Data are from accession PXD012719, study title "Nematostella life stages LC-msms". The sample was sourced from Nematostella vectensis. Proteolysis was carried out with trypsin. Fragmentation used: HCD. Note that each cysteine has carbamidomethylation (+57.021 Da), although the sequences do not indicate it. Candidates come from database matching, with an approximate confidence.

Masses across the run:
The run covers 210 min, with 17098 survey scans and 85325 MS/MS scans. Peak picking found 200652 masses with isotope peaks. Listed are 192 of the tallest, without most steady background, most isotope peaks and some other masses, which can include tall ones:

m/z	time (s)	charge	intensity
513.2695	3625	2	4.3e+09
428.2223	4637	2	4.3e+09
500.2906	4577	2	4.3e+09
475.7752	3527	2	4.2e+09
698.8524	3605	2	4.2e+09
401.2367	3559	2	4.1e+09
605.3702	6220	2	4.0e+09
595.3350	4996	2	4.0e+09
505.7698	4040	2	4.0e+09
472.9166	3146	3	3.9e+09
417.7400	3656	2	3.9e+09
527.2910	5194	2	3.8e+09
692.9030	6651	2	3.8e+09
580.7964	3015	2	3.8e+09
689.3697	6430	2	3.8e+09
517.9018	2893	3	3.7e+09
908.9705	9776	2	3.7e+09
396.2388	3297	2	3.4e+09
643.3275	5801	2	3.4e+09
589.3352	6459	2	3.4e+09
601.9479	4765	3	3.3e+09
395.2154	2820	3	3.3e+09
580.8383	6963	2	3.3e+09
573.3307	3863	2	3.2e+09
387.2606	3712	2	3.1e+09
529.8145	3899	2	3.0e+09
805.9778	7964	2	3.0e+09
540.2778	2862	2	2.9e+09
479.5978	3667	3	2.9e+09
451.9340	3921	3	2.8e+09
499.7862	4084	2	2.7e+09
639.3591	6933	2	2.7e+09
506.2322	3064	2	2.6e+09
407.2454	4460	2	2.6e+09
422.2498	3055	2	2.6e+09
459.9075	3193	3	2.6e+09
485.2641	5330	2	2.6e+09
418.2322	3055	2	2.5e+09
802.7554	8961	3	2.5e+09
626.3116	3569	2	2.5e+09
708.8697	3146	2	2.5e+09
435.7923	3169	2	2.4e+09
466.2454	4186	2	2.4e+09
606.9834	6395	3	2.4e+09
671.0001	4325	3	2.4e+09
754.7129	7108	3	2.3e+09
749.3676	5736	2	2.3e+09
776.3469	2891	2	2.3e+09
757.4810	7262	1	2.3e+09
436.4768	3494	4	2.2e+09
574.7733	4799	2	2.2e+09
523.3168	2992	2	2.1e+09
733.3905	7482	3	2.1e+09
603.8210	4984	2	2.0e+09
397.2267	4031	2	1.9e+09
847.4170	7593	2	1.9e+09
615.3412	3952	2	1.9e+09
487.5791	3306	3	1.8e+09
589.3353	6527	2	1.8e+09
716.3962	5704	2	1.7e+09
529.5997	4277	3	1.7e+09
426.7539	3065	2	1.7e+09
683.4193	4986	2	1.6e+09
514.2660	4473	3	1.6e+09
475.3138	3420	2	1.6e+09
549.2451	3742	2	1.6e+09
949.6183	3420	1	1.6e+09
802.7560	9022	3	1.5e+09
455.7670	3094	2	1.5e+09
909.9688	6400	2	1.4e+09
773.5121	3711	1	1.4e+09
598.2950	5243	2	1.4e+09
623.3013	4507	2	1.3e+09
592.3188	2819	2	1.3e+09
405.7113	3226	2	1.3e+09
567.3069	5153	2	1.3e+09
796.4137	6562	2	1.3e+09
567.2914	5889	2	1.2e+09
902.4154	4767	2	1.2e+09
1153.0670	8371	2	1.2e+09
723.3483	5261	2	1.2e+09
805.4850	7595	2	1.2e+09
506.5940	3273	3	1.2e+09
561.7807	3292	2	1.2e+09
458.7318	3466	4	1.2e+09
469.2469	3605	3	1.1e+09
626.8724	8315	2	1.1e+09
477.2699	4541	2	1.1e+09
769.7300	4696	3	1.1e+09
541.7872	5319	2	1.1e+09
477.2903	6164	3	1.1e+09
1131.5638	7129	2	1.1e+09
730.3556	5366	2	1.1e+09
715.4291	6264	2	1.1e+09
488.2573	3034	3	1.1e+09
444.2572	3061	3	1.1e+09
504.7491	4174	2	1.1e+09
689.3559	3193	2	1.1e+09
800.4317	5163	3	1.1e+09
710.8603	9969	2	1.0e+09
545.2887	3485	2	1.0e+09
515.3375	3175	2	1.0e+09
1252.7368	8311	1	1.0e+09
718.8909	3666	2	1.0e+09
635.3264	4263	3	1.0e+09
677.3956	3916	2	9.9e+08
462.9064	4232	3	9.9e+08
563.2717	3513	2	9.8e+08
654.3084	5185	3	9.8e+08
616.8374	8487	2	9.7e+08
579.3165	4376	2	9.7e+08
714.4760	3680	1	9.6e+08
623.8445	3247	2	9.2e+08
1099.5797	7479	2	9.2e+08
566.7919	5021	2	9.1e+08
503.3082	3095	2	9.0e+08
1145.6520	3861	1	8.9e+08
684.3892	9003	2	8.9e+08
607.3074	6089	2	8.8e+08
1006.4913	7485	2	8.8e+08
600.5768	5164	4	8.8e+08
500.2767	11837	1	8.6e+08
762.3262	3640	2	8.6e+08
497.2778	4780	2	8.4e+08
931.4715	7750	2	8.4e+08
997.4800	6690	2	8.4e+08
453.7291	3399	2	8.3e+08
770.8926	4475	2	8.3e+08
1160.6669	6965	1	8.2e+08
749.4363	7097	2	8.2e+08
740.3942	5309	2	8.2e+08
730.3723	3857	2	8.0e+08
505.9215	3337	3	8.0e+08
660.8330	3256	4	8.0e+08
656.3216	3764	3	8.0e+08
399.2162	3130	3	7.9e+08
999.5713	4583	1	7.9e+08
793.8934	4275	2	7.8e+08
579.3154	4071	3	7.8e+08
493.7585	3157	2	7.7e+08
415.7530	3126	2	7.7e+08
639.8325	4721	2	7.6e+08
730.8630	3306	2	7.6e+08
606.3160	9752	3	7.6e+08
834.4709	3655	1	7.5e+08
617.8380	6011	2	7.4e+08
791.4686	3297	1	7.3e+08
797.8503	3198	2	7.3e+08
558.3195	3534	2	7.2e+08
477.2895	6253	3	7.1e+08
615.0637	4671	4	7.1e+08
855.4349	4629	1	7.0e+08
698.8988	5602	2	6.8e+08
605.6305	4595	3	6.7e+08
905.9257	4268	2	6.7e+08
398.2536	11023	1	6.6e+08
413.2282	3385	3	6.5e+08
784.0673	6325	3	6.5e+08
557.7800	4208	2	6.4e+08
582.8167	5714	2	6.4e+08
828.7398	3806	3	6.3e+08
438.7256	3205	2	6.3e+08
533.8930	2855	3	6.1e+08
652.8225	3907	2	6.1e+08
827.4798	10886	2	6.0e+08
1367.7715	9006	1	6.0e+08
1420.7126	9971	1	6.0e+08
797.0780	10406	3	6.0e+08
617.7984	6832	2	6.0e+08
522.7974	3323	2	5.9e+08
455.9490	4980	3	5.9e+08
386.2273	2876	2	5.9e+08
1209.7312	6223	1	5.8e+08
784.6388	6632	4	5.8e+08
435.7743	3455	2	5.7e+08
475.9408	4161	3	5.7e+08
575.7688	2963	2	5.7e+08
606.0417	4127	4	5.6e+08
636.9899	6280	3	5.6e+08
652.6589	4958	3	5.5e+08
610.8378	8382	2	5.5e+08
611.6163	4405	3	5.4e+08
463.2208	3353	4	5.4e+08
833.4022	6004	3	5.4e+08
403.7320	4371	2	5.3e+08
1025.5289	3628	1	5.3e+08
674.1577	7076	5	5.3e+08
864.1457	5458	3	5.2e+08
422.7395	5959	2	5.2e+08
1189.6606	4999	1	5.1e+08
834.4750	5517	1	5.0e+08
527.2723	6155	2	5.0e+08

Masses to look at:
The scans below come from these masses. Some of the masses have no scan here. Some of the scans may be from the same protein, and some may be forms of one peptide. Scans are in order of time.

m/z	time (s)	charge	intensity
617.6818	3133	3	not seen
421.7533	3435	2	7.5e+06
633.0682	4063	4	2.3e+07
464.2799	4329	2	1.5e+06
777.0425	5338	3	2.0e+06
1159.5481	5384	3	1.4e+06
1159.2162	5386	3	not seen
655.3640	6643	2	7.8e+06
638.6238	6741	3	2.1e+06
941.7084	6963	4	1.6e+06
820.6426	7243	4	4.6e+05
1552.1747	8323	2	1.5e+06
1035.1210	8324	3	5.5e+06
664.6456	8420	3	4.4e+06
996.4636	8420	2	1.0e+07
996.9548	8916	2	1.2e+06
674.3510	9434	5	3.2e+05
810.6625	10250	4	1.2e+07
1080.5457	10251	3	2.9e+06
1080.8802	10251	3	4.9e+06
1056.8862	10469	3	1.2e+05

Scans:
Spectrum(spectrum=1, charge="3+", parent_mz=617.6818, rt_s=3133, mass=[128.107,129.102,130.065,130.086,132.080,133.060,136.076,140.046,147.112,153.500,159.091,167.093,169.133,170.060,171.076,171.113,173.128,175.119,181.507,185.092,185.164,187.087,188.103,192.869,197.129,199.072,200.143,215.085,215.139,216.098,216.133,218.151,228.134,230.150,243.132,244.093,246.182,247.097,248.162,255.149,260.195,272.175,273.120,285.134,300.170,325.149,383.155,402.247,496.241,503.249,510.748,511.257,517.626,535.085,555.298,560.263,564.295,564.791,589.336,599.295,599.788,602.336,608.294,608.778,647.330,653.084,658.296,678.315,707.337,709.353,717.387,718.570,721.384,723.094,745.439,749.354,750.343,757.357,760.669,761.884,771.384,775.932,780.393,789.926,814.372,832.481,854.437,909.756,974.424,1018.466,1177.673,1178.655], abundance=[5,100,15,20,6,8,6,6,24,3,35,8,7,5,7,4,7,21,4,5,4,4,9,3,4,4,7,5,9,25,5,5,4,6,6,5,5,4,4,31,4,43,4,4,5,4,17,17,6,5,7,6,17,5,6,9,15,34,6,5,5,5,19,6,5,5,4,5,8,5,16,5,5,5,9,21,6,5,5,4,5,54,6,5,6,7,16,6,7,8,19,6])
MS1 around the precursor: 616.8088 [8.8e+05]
Marked peaks:
129.102: y1-H2O+
775.932: y14++
272.175: a2+
159.091: immonium W
147.112: y1+
130.086: y1-NH3+
1177.673: y10+
517.626: y14+++
717.387: y6+
854.437: y7+
832.481: y15++
589.336: y10++
300.170: b2+
246.182: y2+
Assignment: WLSGTKPILHNQTQVK picked at isotope +1
Confidence: 90%

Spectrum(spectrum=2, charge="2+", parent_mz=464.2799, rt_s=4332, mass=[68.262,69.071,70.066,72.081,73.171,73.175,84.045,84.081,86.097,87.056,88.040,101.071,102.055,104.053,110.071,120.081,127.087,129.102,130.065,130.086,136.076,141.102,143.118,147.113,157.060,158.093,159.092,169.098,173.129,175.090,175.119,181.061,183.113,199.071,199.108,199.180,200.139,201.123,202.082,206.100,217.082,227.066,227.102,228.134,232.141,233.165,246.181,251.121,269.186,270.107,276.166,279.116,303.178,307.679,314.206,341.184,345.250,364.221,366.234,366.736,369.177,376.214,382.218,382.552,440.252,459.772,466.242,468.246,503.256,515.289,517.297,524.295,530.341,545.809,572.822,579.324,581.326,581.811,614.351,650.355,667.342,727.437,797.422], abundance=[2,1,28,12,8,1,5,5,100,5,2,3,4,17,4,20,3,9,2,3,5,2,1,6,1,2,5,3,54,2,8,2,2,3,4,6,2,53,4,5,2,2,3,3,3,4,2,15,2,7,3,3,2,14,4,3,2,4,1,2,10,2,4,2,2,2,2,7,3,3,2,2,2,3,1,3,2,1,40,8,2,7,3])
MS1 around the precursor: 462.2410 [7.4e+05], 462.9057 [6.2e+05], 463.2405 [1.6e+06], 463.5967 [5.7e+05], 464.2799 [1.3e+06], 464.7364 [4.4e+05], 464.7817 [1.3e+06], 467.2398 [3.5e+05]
Marked peaks:
86.097: immonium L/I
173.129: a2+
201.123: b2+
614.351: y6+
70.066: immonium P
307.679: y6++
72.081: immonium V
369.177: PGDV internal
129.102: y1-H2O+
727.437: y7+
270.107: PGD internal
468.246: PGDVV internal
147.113: y1+
84.081: immonium K-NH3
314.206: b3+
364.221: y7++
130.086: y1-NH3+
345.250: y3+
183.113: b2-H2O+
517.297: y5+
246.181: y2+
88.040: immonium D
Assignment: SLLPGDVVK
Confidence: 99%

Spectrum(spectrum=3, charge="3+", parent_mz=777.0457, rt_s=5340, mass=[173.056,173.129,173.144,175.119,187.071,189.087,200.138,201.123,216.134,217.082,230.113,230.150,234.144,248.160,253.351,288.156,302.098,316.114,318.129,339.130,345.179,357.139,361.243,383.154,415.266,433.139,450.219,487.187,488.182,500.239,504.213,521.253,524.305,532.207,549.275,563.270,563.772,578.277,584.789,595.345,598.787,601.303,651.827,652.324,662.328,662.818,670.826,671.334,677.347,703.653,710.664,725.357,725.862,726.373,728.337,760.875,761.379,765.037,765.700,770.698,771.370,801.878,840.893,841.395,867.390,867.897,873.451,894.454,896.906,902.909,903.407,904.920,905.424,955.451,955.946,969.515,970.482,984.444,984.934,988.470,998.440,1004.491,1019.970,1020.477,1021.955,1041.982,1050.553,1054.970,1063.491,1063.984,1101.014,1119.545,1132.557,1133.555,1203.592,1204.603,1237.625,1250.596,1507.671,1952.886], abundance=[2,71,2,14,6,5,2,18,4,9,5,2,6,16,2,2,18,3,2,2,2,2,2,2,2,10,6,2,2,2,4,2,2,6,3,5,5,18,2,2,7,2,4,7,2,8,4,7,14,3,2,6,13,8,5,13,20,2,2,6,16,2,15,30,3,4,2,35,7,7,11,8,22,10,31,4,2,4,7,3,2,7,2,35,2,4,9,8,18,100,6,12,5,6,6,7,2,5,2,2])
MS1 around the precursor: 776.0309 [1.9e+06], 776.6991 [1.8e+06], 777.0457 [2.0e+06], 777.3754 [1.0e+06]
Marked peaks:
248.160: y2+
903.407: b15++ isotope
662.818: b11++
598.787: b10++
902.909: b15++
1204.603: y10+ isotope
1004.491: y8+
770.698: precursor-H2O+++
1133.555: y9+ isotope
1203.592: y10+
728.337: b12++
1132.557: y9+
563.772: b9++ isotope
563.270: b9++
867.897: b14++ isotope
670.826: y11++
984.444: b16++
867.390: b14++
988.470: b8+
524.305: y4+
200.138: b2+
361.243: y3+
873.451: y7+
801.878: b13++
595.345: y5+
415.266: b4+
230.150: y2-H2O+
Assignment: KASKEEWEHAQMFMAYLTK picked at isotope +1
Confidence: 90%

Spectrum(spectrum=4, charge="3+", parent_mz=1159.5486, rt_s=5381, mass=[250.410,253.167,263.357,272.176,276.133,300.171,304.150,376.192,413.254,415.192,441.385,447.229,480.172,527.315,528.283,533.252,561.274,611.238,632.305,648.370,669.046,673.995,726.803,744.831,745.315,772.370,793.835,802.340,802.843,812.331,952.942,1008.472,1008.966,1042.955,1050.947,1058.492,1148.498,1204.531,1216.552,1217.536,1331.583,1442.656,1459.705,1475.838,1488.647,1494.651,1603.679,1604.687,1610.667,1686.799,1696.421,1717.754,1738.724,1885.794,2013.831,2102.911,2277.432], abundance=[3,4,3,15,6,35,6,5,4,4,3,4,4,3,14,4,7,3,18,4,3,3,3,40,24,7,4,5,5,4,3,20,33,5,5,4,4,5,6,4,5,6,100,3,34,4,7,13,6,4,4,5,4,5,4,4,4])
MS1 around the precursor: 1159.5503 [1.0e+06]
Marked peaks: none
Assignment: unidentified

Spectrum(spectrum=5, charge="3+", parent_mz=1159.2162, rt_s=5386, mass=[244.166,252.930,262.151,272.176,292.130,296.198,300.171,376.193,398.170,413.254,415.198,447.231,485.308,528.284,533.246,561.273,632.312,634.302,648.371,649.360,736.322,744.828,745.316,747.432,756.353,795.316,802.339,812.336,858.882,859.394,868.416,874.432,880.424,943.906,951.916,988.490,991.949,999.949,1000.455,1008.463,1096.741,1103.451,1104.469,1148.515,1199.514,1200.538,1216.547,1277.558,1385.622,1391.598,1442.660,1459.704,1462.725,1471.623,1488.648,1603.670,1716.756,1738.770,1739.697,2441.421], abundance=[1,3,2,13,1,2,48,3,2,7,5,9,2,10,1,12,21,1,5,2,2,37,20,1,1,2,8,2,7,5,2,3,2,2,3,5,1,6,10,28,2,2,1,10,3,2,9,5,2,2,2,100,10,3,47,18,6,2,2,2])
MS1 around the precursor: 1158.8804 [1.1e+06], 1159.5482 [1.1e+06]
Marked peaks: none
Assignment: no reliable match

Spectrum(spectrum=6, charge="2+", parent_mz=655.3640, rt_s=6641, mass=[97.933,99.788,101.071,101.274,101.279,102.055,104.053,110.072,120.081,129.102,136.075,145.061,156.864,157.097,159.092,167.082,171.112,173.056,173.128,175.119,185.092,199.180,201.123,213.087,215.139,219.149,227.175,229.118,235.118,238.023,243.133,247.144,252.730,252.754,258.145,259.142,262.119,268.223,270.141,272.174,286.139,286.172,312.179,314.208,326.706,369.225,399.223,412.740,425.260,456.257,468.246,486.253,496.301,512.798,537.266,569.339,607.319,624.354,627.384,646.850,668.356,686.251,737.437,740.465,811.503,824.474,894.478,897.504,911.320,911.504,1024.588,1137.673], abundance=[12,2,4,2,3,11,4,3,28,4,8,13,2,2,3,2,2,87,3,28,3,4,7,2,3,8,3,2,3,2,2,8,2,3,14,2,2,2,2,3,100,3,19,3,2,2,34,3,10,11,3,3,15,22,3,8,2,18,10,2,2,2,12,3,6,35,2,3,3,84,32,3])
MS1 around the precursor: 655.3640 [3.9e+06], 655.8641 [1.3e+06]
Marked peaks:
286.139: b2+
173.056: b1+
911.504: y8+
824.474: y7+
399.223: b3+
1024.588: y9+
175.119: y1+
512.798: y9++
312.179: y2+
624.354: y5+
496.301: y4+
258.145: a2+
145.061: a1+
737.437: y6+
102.055: immonium E
456.257: y8++
425.260: y3+
569.339: y10++
201.123: LS internal
199.180: IL-CO internal
101.071: immonium Q
486.253: b4+
314.208: ILS internal
227.175: IL internal
173.128: LS-CO internal
110.072: immonium H
468.246: b4-H2O+
412.740: y7++
1137.673: y10+
894.478: y8-NH3+
369.225: y6++
668.356: b6-H2O+
646.850: precursor-NH3++
Assignment: [Carbamyl]-EILSSLQALHR
Confidence: 90%

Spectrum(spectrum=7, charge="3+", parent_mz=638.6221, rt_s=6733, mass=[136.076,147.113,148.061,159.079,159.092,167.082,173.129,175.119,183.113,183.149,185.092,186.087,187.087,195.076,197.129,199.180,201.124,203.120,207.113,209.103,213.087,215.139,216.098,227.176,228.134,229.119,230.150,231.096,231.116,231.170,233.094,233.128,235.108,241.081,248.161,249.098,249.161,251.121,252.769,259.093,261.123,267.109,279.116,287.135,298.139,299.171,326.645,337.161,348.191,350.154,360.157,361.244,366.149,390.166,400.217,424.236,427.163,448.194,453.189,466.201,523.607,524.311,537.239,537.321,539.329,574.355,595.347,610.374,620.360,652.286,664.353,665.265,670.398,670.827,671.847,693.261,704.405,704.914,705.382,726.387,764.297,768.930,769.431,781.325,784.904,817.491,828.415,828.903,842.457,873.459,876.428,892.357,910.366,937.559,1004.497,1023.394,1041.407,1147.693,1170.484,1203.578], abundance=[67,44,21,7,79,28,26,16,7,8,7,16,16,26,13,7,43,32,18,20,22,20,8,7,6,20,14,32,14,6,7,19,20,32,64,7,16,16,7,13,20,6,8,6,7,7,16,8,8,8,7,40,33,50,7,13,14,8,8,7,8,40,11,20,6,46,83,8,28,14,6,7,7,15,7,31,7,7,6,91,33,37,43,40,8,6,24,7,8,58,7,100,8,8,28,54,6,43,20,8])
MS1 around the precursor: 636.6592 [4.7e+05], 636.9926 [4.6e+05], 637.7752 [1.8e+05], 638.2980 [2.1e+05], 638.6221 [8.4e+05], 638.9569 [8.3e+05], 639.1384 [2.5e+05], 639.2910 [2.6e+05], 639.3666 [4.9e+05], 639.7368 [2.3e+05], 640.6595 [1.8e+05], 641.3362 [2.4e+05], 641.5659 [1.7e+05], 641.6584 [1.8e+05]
Marked peaks:
892.357: b7-H2O+
726.387: y6+
595.347: y5+
159.092: immonium W
136.076: immonium Y
248.161: y2+
873.459: y7+
1023.394: b8-H2O+
147.113: y1+
361.244: y3+
524.311: y4+
366.149: MAY internal
764.297: b6-H2O+
231.096: a2+
241.081: b2-H2O+
693.261: b5-H2O+
1004.497: y8+
235.108: AY internal
209.103: HA internal
215.139: LT internal
1170.484: b9-H2O+
207.113: AY-CO internal
251.121: MF-CO internal
670.827: y11++
427.163: b3-H2O+
230.150: y2-H2O+
259.093: b2+
197.129: LT-H2O internal
1203.578: y10+
453.189: WEH internal
348.191: AYL internal
337.161: HAQ internal
279.116: MF internal
910.366: b7+
350.154: FMA internal
249.098: EH-H2O internal
267.109: EH internal
1041.407: b8+
Assignment: EEWEHAQMFMAYLTK
Confidence: 99%

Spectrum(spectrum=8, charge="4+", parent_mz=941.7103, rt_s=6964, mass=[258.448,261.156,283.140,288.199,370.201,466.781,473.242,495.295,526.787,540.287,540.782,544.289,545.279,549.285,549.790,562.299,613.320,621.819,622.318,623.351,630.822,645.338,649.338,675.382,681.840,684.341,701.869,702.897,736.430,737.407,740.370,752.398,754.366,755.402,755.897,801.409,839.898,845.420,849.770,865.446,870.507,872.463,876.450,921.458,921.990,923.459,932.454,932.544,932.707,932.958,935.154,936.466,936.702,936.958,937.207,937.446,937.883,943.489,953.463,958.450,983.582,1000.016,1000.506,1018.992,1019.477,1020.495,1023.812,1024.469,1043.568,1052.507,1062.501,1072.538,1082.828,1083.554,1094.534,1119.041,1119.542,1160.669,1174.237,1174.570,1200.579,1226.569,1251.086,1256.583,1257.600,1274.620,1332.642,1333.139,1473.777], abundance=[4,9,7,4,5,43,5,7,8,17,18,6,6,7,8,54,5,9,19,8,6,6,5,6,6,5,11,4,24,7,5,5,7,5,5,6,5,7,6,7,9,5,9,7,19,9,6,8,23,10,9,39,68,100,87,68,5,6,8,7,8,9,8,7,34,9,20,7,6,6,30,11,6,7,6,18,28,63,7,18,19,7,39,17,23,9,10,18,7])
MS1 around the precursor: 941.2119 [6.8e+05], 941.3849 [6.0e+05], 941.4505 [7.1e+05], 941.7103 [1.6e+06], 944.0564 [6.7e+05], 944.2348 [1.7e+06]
Marked peaks:
936.958: precursor-NH3++++ isotope
937.207: precursor-NH3++++ 2nd isotope
936.702: precursor-NH3++++
562.299: y5+
1251.086: y21++
936.466: precursor-H2O++++
1062.501: y18++
1119.542: y19++ isotope
1200.579: y20++
622.318: b10-NH3++
540.782: b9-NH3++
1119.041: y19++
1333.139: y22++ isotope
540.287: b9-H2O++
1332.642: y22++
621.819: b10-H2O++
261.156: y2+
549.790: b9++ isotope
1000.506: y9-NH3+
953.463: y16++
1018.992: y17++
754.366: b12-NH3++
549.285: b9++
675.382: y6+
545.279: y5-NH3+
943.489: b8-NH3+
630.822: b10++
613.320: b5+
872.463: b7-NH3+
Assignment: QINKELYAHYTYLSMAFHFDRDDINLPGFNK picked at isotope +3
Confidence: 65%
Could also be: QIN[Deamidated]KELYAHYTYLSMAFHFDRDDINLPGFNK picked at isotope +2, probability 20%
The extra dalton could be deamidation or an isotope peak.

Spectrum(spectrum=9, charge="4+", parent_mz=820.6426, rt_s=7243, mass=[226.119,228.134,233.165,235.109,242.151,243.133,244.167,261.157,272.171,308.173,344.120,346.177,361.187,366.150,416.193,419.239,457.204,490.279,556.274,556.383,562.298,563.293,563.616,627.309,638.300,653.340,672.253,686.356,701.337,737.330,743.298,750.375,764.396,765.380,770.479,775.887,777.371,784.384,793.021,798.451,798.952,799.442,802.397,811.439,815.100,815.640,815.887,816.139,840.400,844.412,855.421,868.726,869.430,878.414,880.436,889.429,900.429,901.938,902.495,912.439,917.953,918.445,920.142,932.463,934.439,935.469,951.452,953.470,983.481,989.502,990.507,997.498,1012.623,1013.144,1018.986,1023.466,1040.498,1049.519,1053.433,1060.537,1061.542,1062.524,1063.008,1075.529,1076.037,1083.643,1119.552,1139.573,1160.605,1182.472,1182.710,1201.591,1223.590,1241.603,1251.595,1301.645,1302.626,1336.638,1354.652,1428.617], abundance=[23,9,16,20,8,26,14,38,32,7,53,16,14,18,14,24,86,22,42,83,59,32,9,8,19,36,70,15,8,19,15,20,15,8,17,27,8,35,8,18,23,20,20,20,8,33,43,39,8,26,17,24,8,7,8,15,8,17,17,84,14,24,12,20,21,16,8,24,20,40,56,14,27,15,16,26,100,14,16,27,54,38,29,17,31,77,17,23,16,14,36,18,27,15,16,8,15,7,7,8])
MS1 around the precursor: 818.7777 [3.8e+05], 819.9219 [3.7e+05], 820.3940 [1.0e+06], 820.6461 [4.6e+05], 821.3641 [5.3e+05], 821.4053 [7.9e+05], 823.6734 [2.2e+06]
Marked peaks:
562.298: y5+
815.887: precursor-NH3++++
816.139: precursor-NH3++++ isotope
261.157: y2+
815.640: precursor-H2O++++
775.887: y13++
1223.590: b10-H2O+
1023.466: b8-H2O+
243.133: b2+
844.412: y14++
953.470: y16++
934.439: y23+++
902.495: y8+
1018.986: y17++
1241.603: b10+
917.953: y15++
777.371: b6+
878.414: b7+
Assignment: ELYAHYTYLSMAFHFDRDDINLPGFNK picked at isotope +2
Confidence: 90%

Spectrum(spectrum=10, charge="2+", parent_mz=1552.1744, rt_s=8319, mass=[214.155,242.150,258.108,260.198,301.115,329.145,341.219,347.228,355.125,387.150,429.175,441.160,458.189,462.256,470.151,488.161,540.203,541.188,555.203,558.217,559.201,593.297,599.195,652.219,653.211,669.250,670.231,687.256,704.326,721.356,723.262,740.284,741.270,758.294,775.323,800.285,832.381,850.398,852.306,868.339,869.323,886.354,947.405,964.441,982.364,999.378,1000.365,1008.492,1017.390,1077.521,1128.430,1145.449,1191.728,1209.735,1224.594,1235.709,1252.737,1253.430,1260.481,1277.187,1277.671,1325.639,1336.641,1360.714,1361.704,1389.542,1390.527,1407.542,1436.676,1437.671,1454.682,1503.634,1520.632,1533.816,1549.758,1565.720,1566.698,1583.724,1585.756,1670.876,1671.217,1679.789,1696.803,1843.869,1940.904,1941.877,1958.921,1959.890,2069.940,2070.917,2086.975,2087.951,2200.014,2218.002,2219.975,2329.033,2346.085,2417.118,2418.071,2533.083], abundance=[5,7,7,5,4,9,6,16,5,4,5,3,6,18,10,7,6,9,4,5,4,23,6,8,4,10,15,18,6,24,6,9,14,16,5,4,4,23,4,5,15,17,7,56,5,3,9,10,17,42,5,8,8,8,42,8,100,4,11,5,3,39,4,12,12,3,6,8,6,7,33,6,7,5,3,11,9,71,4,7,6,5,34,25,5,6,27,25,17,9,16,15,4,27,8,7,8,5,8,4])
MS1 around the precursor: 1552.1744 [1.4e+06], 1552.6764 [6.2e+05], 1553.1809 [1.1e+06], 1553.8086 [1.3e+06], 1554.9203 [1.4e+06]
Marked peaks:
1583.724: y13+
964.441: y8+
1224.594: y10+
1077.521: y9+
1325.639: y11+
1696.803: y14+
1454.682: y12+
1958.921: y16+
2218.002: y18+
1843.869: y15+
721.356: y6+
850.398: y7+
593.297: y5+
687.256: b6+
462.256: y4+
886.354: b8+
2069.940: y17-NH3+
1017.390: b9+
2086.975: y17+
347.228: y3+
758.294: b7+
670.231: b6-NH3+
869.323: b8-NH3+
741.270: b7-NH3+
1565.720: y13-H2O+
1260.481: b11+
669.250: b6-H2O+
1000.365: b9-NH3+
1566.698: y13-NH3+
329.145: b3+
740.284: b7-H2O+
1145.449: b10+
2346.085: y19+
1407.542: b12+
488.161: EEND internal
1520.632: b13+
258.108: QE internal
1437.671: y12-NH3+
2329.033: y19-NH3+
947.405: y8-NH3+
1436.676: y12-H2O+
1941.877: y16-NH3+
458.189: b4+
704.326: y6-NH3+
1390.527: b12-NH3+
2417.118: y20+
868.339: b8-H2O+
429.175: NDAQ internal
1679.789: y14-NH3+
1128.430: b10-NH3+
1940.904: y16-H2O+
260.198: y2+
832.381: y7-H2O+
387.150: QEE internal
301.115: NDA internal
555.203: b5-NH3+
2200.014: y18-H2O+
441.160: b4-NH3+
1389.542: b12-H2O+
999.378: b9-H2O+
Assignment: AQEENDAQMQDFIEETFLNEQMDSIK
Confidence: 98%

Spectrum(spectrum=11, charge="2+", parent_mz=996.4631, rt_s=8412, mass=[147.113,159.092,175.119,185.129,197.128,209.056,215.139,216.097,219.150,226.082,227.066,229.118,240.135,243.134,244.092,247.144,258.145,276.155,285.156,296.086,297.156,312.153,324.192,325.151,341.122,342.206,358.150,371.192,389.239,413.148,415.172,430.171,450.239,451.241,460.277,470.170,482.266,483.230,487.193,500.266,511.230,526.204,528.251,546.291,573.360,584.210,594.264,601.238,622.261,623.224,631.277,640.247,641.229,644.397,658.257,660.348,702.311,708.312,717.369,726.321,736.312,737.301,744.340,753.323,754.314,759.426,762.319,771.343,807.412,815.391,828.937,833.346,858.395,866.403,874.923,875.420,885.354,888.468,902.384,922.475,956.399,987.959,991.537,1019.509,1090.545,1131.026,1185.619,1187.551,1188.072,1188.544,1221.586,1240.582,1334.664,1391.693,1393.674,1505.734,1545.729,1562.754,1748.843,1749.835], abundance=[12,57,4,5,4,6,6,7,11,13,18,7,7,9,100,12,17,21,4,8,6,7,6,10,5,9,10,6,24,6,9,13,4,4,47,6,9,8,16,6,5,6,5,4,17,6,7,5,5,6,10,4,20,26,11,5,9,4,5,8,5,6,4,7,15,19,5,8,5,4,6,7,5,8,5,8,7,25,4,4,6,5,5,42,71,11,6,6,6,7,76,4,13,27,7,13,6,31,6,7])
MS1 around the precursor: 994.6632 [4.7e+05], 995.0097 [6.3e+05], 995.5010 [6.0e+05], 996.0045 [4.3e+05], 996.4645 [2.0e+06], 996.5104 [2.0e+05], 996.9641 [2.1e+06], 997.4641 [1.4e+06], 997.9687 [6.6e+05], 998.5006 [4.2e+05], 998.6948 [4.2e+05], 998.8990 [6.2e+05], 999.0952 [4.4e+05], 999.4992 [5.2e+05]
Marked peaks:
244.092: b2+
1221.586: y11+
1090.545: y10+
159.092: immonium W
460.277: y4+
1019.509: y9+
1562.754: y15+
1391.693: y13+
644.397: y6+
888.468: y8+
389.239: y3+
276.155: y2+
641.229: b6-NH3+
759.426: y7+
227.066: b2-NH3+
258.145: y2-H2O+
573.360: y5+
487.193: b4+
754.314: b7-NH3+
430.171: b3+
1505.734: y14+
1334.664: y12+
226.082: b2-H2O+
147.113: y1+
658.257: b6+
358.150: WGN internal
243.134: LE internal
415.172: WGNG internal
866.403: y16-NH3++
771.343: b7+
875.420: y16++ isotope
1749.835: y16+ isotope
216.097: a2+
885.354: b8-NH3+
1748.843: y16+
371.192: DALA internal
470.170: b4-NH3+
215.139: LE-CO internal
1545.729: y15-NH3+
584.210: b5-NH3+
956.399: b9-NH3+
413.148: b3-NH3+
601.238: b5+
874.923: y16++
185.129: AL internal
987.959: precursor-NH3++
285.156: NGL internal
640.247: b6-H2O+
902.384: b8+
Assignment: DQWGNGLMAMEDALALEK
Confidence: 99%

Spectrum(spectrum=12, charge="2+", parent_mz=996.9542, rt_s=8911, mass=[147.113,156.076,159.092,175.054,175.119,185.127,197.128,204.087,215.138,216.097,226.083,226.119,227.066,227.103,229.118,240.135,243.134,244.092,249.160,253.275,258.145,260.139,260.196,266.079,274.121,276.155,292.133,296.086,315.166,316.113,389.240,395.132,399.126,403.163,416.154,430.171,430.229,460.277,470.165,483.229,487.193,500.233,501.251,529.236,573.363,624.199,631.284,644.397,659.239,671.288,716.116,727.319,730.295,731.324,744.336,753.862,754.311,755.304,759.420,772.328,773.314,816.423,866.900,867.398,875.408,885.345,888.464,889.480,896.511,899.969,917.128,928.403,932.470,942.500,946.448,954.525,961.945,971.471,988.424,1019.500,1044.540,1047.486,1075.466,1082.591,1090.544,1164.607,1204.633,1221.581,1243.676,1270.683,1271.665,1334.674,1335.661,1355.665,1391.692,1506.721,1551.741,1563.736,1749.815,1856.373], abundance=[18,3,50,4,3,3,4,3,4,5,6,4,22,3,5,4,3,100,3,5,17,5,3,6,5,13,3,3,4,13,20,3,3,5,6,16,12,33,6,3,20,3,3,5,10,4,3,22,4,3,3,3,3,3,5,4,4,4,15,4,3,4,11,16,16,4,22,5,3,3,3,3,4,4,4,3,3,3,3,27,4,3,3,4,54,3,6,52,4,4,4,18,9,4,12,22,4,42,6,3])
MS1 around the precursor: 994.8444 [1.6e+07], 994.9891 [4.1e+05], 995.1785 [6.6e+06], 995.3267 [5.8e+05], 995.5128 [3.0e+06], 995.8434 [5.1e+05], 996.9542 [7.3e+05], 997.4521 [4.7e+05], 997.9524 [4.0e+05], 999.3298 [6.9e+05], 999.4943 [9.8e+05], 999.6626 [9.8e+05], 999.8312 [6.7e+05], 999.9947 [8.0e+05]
Compared with scan 11, the neutral mass is about 0.98 Da heavier. Shared peaks include that scan's y6+, y7+, y8+, y9+, y10+, y11+, y12+ and y13+. Moved by the same mass: that scan's b6+ to 659.239, b7+ to 772.328, y14+ to 1506.721, y15+ to 1563.736, y16+ to 1749.815.
Marked peaks:
244.092: b2+
1090.544: y10+
1221.581: y11+
159.092: immonium W
1563.736: y15+
460.277: y4+
1019.500: y9+
888.464: y8+
227.066: b2-NH3+
1506.721: y14+
644.397: y6+
487.193: b4+
389.240: y3+
147.113: y1+
1334.674: y12+
258.145: y2-H2O+
430.171: b3+
867.398: y16-NH3++ isotope
875.408: y16++
759.420: y7+
316.113: EDA internal
276.155: y2+
1391.692: y13+
866.900: y16-NH3++
573.363: y5+
470.165: b4-NH3+
226.083: b2-H2O+
416.154: WGN[Deamidated]G internal
1749.815: y16+
216.097: a2+
755.304: b7-NH3+
772.328: b7+
215.138: LE-CO internal
754.311: b7-H2O+
885.345: b8-H2O+
659.239: b6+
753.862: y14++
185.127: AL internal
243.134: LE internal
501.251: y9-H2O++
Assignment: DQWGN[Deamidated]GLMAMEDALALEK
Confidence: 99%

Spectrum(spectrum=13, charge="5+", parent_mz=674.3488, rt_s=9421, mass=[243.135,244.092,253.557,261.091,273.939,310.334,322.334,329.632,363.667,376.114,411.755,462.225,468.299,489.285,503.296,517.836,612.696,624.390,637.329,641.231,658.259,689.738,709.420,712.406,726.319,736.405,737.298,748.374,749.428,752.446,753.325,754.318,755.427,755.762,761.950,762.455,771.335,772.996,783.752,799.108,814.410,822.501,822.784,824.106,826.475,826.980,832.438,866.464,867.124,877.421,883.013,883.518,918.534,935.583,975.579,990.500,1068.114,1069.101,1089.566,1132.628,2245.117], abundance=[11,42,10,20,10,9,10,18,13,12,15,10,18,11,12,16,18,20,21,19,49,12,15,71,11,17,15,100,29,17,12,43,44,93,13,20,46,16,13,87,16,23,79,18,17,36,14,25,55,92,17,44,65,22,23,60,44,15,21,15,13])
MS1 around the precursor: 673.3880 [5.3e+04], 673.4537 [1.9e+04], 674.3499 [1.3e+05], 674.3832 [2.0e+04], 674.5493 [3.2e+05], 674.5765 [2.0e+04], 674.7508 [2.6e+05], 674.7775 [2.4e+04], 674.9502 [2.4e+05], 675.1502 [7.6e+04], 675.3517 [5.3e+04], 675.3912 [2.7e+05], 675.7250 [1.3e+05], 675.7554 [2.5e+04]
Compared with scan 11, this peptide measures about 1375.80 Da heavier. Recurring here: scan 11's b2+, b6+ and b7+.
Marked peaks:
755.762: y20+++ isotope
799.108: y21+++
822.784: y22+++
712.406: y19+++
918.534: y16++
658.259: b6+
771.335: b7+
1068.114: y19++
755.427: y20+++
754.318: b7-NH3+
244.092: b2+
866.464: y23+++
261.091: ME internal
624.390: y5+
762.455: y13++ isotope
641.231: b6-NH3+
612.696: y16+++
826.475: y14++
752.446: y6+
883.013: y15++
1132.628: y20++
761.950: y13++
753.325: b7-H2O+
376.114: MED internal
243.135: LE internal
Assignment: DQWGNGLMAMEDALALEKEILSSLQALHRK
Confidence: 90%

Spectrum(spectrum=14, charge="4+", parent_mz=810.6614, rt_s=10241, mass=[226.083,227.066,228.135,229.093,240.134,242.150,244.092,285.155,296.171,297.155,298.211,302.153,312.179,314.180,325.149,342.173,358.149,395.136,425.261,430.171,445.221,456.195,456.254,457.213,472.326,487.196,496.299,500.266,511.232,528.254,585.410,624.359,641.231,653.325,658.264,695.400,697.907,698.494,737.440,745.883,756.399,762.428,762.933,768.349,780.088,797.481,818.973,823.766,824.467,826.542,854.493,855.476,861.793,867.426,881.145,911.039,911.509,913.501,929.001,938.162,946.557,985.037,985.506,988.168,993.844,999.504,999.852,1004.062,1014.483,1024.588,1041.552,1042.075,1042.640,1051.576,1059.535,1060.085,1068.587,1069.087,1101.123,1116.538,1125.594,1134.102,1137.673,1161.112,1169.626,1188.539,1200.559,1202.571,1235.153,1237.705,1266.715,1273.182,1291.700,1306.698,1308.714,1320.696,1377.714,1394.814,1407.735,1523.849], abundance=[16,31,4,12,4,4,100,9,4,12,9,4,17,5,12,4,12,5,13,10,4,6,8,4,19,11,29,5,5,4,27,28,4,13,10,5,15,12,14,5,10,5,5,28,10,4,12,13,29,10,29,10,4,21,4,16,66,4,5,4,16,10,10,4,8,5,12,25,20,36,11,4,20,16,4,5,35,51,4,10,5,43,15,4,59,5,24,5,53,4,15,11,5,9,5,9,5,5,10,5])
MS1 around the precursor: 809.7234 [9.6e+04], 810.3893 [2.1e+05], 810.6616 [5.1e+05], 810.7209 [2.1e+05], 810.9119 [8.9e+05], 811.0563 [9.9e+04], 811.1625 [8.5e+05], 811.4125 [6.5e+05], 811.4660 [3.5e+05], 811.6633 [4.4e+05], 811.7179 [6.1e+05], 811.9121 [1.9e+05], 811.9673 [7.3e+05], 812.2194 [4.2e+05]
Against scan 13, this peptide measures about 128.09 Da lighter. The peaks in common include scan 13's b2+ and b6+. Moved by the same mass, divided by the ion's charge: that scan's y5+ to 496.299 (y4+ here), y6+ to 624.359 (y5+ here), y13++ to 697.907 (y12++ here), y14++ to 762.428 (y13++ here), y15++ to 818.973 (y14++ here).
Marked peaks:
244.092: b2+
911.509: y8+
1169.626: y21++
1235.153: y22++
1069.087: y19++ isotope
1134.102: y20++
1024.588: y9+
1068.587: y19++
227.066: b2-NH3+
824.467: y7+
854.493: y15++
496.299: y4+
624.359: y5+
1004.062: y18++
312.179: y2+
226.083: b2-H2O+
946.557: y17++
911.039: y16++
1266.715: y11+
1137.673: y10+
697.907: y12++
737.440: y6+
425.261: y3+
823.766: y22+++
358.149: WGN internal
229.093: GNG internal
818.973: y14++
487.196: b4+
780.088: y21+++
430.171: b3+
658.264: b6+
756.399: y20+++
298.211: LAL internal
285.155: NGL internal
456.254: y8++
1060.085: y19-NH3++
762.933: y13++ isotope
1125.594: y20-NH3++
1394.814: y12+
999.504: y27+++
762.428: y13++
1523.849: y13+
1291.700: y23++
641.231: b6-NH3+
302.153: GLM internal
1161.112: y21-NH3++
242.150: LQ internal
Assignment: DQWGNGLMAMEDALALEKEILSSLQALHR
Confidence: 99%
Probable co-eluting peptide: AGVPMEVMGLMLGEFVDDYTVR [z=3] - b3+ 228.135, y5+ 653.325, y6+ 768.349, y7+ 867.426, y8+ 1014.483, y10+ 1200.559

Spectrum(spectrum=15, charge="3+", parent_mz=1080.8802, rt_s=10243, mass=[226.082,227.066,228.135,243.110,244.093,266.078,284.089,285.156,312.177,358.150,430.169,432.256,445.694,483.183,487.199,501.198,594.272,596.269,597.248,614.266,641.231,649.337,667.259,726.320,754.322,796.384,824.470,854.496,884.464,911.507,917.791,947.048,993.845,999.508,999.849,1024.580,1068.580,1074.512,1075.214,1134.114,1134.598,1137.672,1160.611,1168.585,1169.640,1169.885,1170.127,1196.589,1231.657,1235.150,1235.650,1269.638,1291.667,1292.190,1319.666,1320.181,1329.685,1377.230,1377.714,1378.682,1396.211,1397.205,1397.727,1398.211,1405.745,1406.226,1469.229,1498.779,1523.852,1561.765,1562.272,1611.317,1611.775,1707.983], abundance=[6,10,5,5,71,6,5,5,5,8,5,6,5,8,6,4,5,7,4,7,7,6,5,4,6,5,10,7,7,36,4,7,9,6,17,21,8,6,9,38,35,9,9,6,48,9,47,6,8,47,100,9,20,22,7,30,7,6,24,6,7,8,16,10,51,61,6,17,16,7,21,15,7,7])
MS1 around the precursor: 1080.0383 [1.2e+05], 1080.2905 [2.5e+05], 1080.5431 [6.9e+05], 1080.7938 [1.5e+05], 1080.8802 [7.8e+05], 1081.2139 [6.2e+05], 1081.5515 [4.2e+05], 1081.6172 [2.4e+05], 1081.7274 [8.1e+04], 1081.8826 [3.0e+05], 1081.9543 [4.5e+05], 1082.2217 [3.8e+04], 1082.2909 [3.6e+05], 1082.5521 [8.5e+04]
Marked peaks:
1235.650: y22++ isotope
244.093: b2+
1405.745: y26++
1169.640: y21++
1235.150: y22++
1134.114: y20++
911.507: y8+
1320.181: y24++
1024.580: y9+
1291.667: y23++
1498.779: y27++
1523.852: y13+
824.470: y7+
227.066: b2-NH3+
1137.672: y10+
1160.611: y21-H2O++
1068.580: y19++
1397.205: y26-NH3++
358.150: WGN internal
1707.983: y15+
641.231: b6-NH3+
854.496: y15++
1377.230: y25++
226.082: b2-H2O+
754.322: b7-NH3+
487.199: b4+
430.169: b3+
312.177: y2+
285.156: NGL internal
Assignment: DQWGNGLMAMEDALALEKEILSSLQALHR picked at isotope +1
Confidence: 75%
Could also be: DQWGN[Deamidated]GLMAMEDALALEKEILSSLQALHR, probability 20%
The extra dalton could be deamidation or an isotope peak.

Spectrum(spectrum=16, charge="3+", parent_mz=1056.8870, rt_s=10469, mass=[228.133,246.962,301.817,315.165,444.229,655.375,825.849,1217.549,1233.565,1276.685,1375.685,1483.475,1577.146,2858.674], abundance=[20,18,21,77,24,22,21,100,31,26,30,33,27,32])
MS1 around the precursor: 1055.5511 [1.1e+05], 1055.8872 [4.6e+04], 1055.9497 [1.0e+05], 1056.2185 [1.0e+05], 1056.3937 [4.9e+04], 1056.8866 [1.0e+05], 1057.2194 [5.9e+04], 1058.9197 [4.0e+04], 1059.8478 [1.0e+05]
Marked peaks:
1217.549: y10+
315.165: b3+
655.375: b6+
228.133: NI internal
Assignment: SNILQVLISVQGLILNDEPYFNEAGYEK picked at isotope +2
Confidence: 60%

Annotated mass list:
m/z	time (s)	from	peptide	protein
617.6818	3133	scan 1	WLSGTKPILHNQTQVK picked at isotope +1	UBC core domain-containing protein (A7RKM3)
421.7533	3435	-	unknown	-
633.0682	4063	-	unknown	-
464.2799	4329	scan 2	SLLPGDVVK	UBC core domain-containing protein (A7RKM3)
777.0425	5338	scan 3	KASKEEWEHAQMFMAYLTK picked at isotope +1	Ferritin (A7SM22)
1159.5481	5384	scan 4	unknown	-
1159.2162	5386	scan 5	unknown	-
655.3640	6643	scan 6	[Carbamyl]-EILSSLQALHR	Ferritin (A7SM22)
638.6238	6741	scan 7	EEWEHAQMFMAYLTK	Ferritin (A7SM22)
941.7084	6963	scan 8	QINKELYAHYTYLSMAFHFDRDDINLPGFNK picked at isotope +3 (uncertain)	Ferritin (A7SM22)
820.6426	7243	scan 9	ELYAHYTYLSMAFHFDRDDINLPGFNK picked at isotope +2	Ferritin (A7SM22)
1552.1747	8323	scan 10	AQEENDAQMQDFIEETFLNEQMDSIK	Ferritin (A7SM22)
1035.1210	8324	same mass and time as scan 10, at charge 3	AQEENDAQMQDFIEETFLNEQMDSIK	Ferritin (A7SM22)
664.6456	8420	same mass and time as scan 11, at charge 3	DQWGNGLMAMEDALALEK	Ferritin (A7SM22)
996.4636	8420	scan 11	DQWGNGLMAMEDALALEK	Ferritin (A7SM22)
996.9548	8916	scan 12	DQWGN[Deamidated]GLMAMEDALALEK	Ferritin (A7SM22)
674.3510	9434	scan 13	DQWGNGLMAMEDALALEKEILSSLQALHRK	Ferritin (A7SM22)
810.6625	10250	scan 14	DQWGNGLMAMEDALALEKEILSSLQALHR	Ferritin (A7SM22)
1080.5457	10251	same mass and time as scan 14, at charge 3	DQWGNGLMAMEDALALEKEILSSLQALHR	Ferritin (A7SM22)
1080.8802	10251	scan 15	DQWGNGLMAMEDALALEKEILSSLQALHR picked at isotope +1 (uncertain)	Ferritin (A7SM22)
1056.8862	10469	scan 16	SNILQVLISVQGLILNDEPYFNEAGYEK picked at isotope +2 (uncertain)	UBC core domain-containing protein (A7RKM3), if the peptide is right

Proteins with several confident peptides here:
- Scans 1 and 2: 2 peptides of UBC core domain-containing protein (NEMVEDRAFT_v1g198482, A7RKM3). These scans cover residues 72-80 and 204-219 of its 1038 residues. Scan 16 may belong here too.
- Scans 3, 6, 7, 8, 9, 10, 11, 12, 13, 14 and 15: 9 peptides of Ferritin (NEMVEDRAFT_v1g123261, A7SM22). These scans cover residues 11-41, 45-63 and 79-134 of its 162 residues.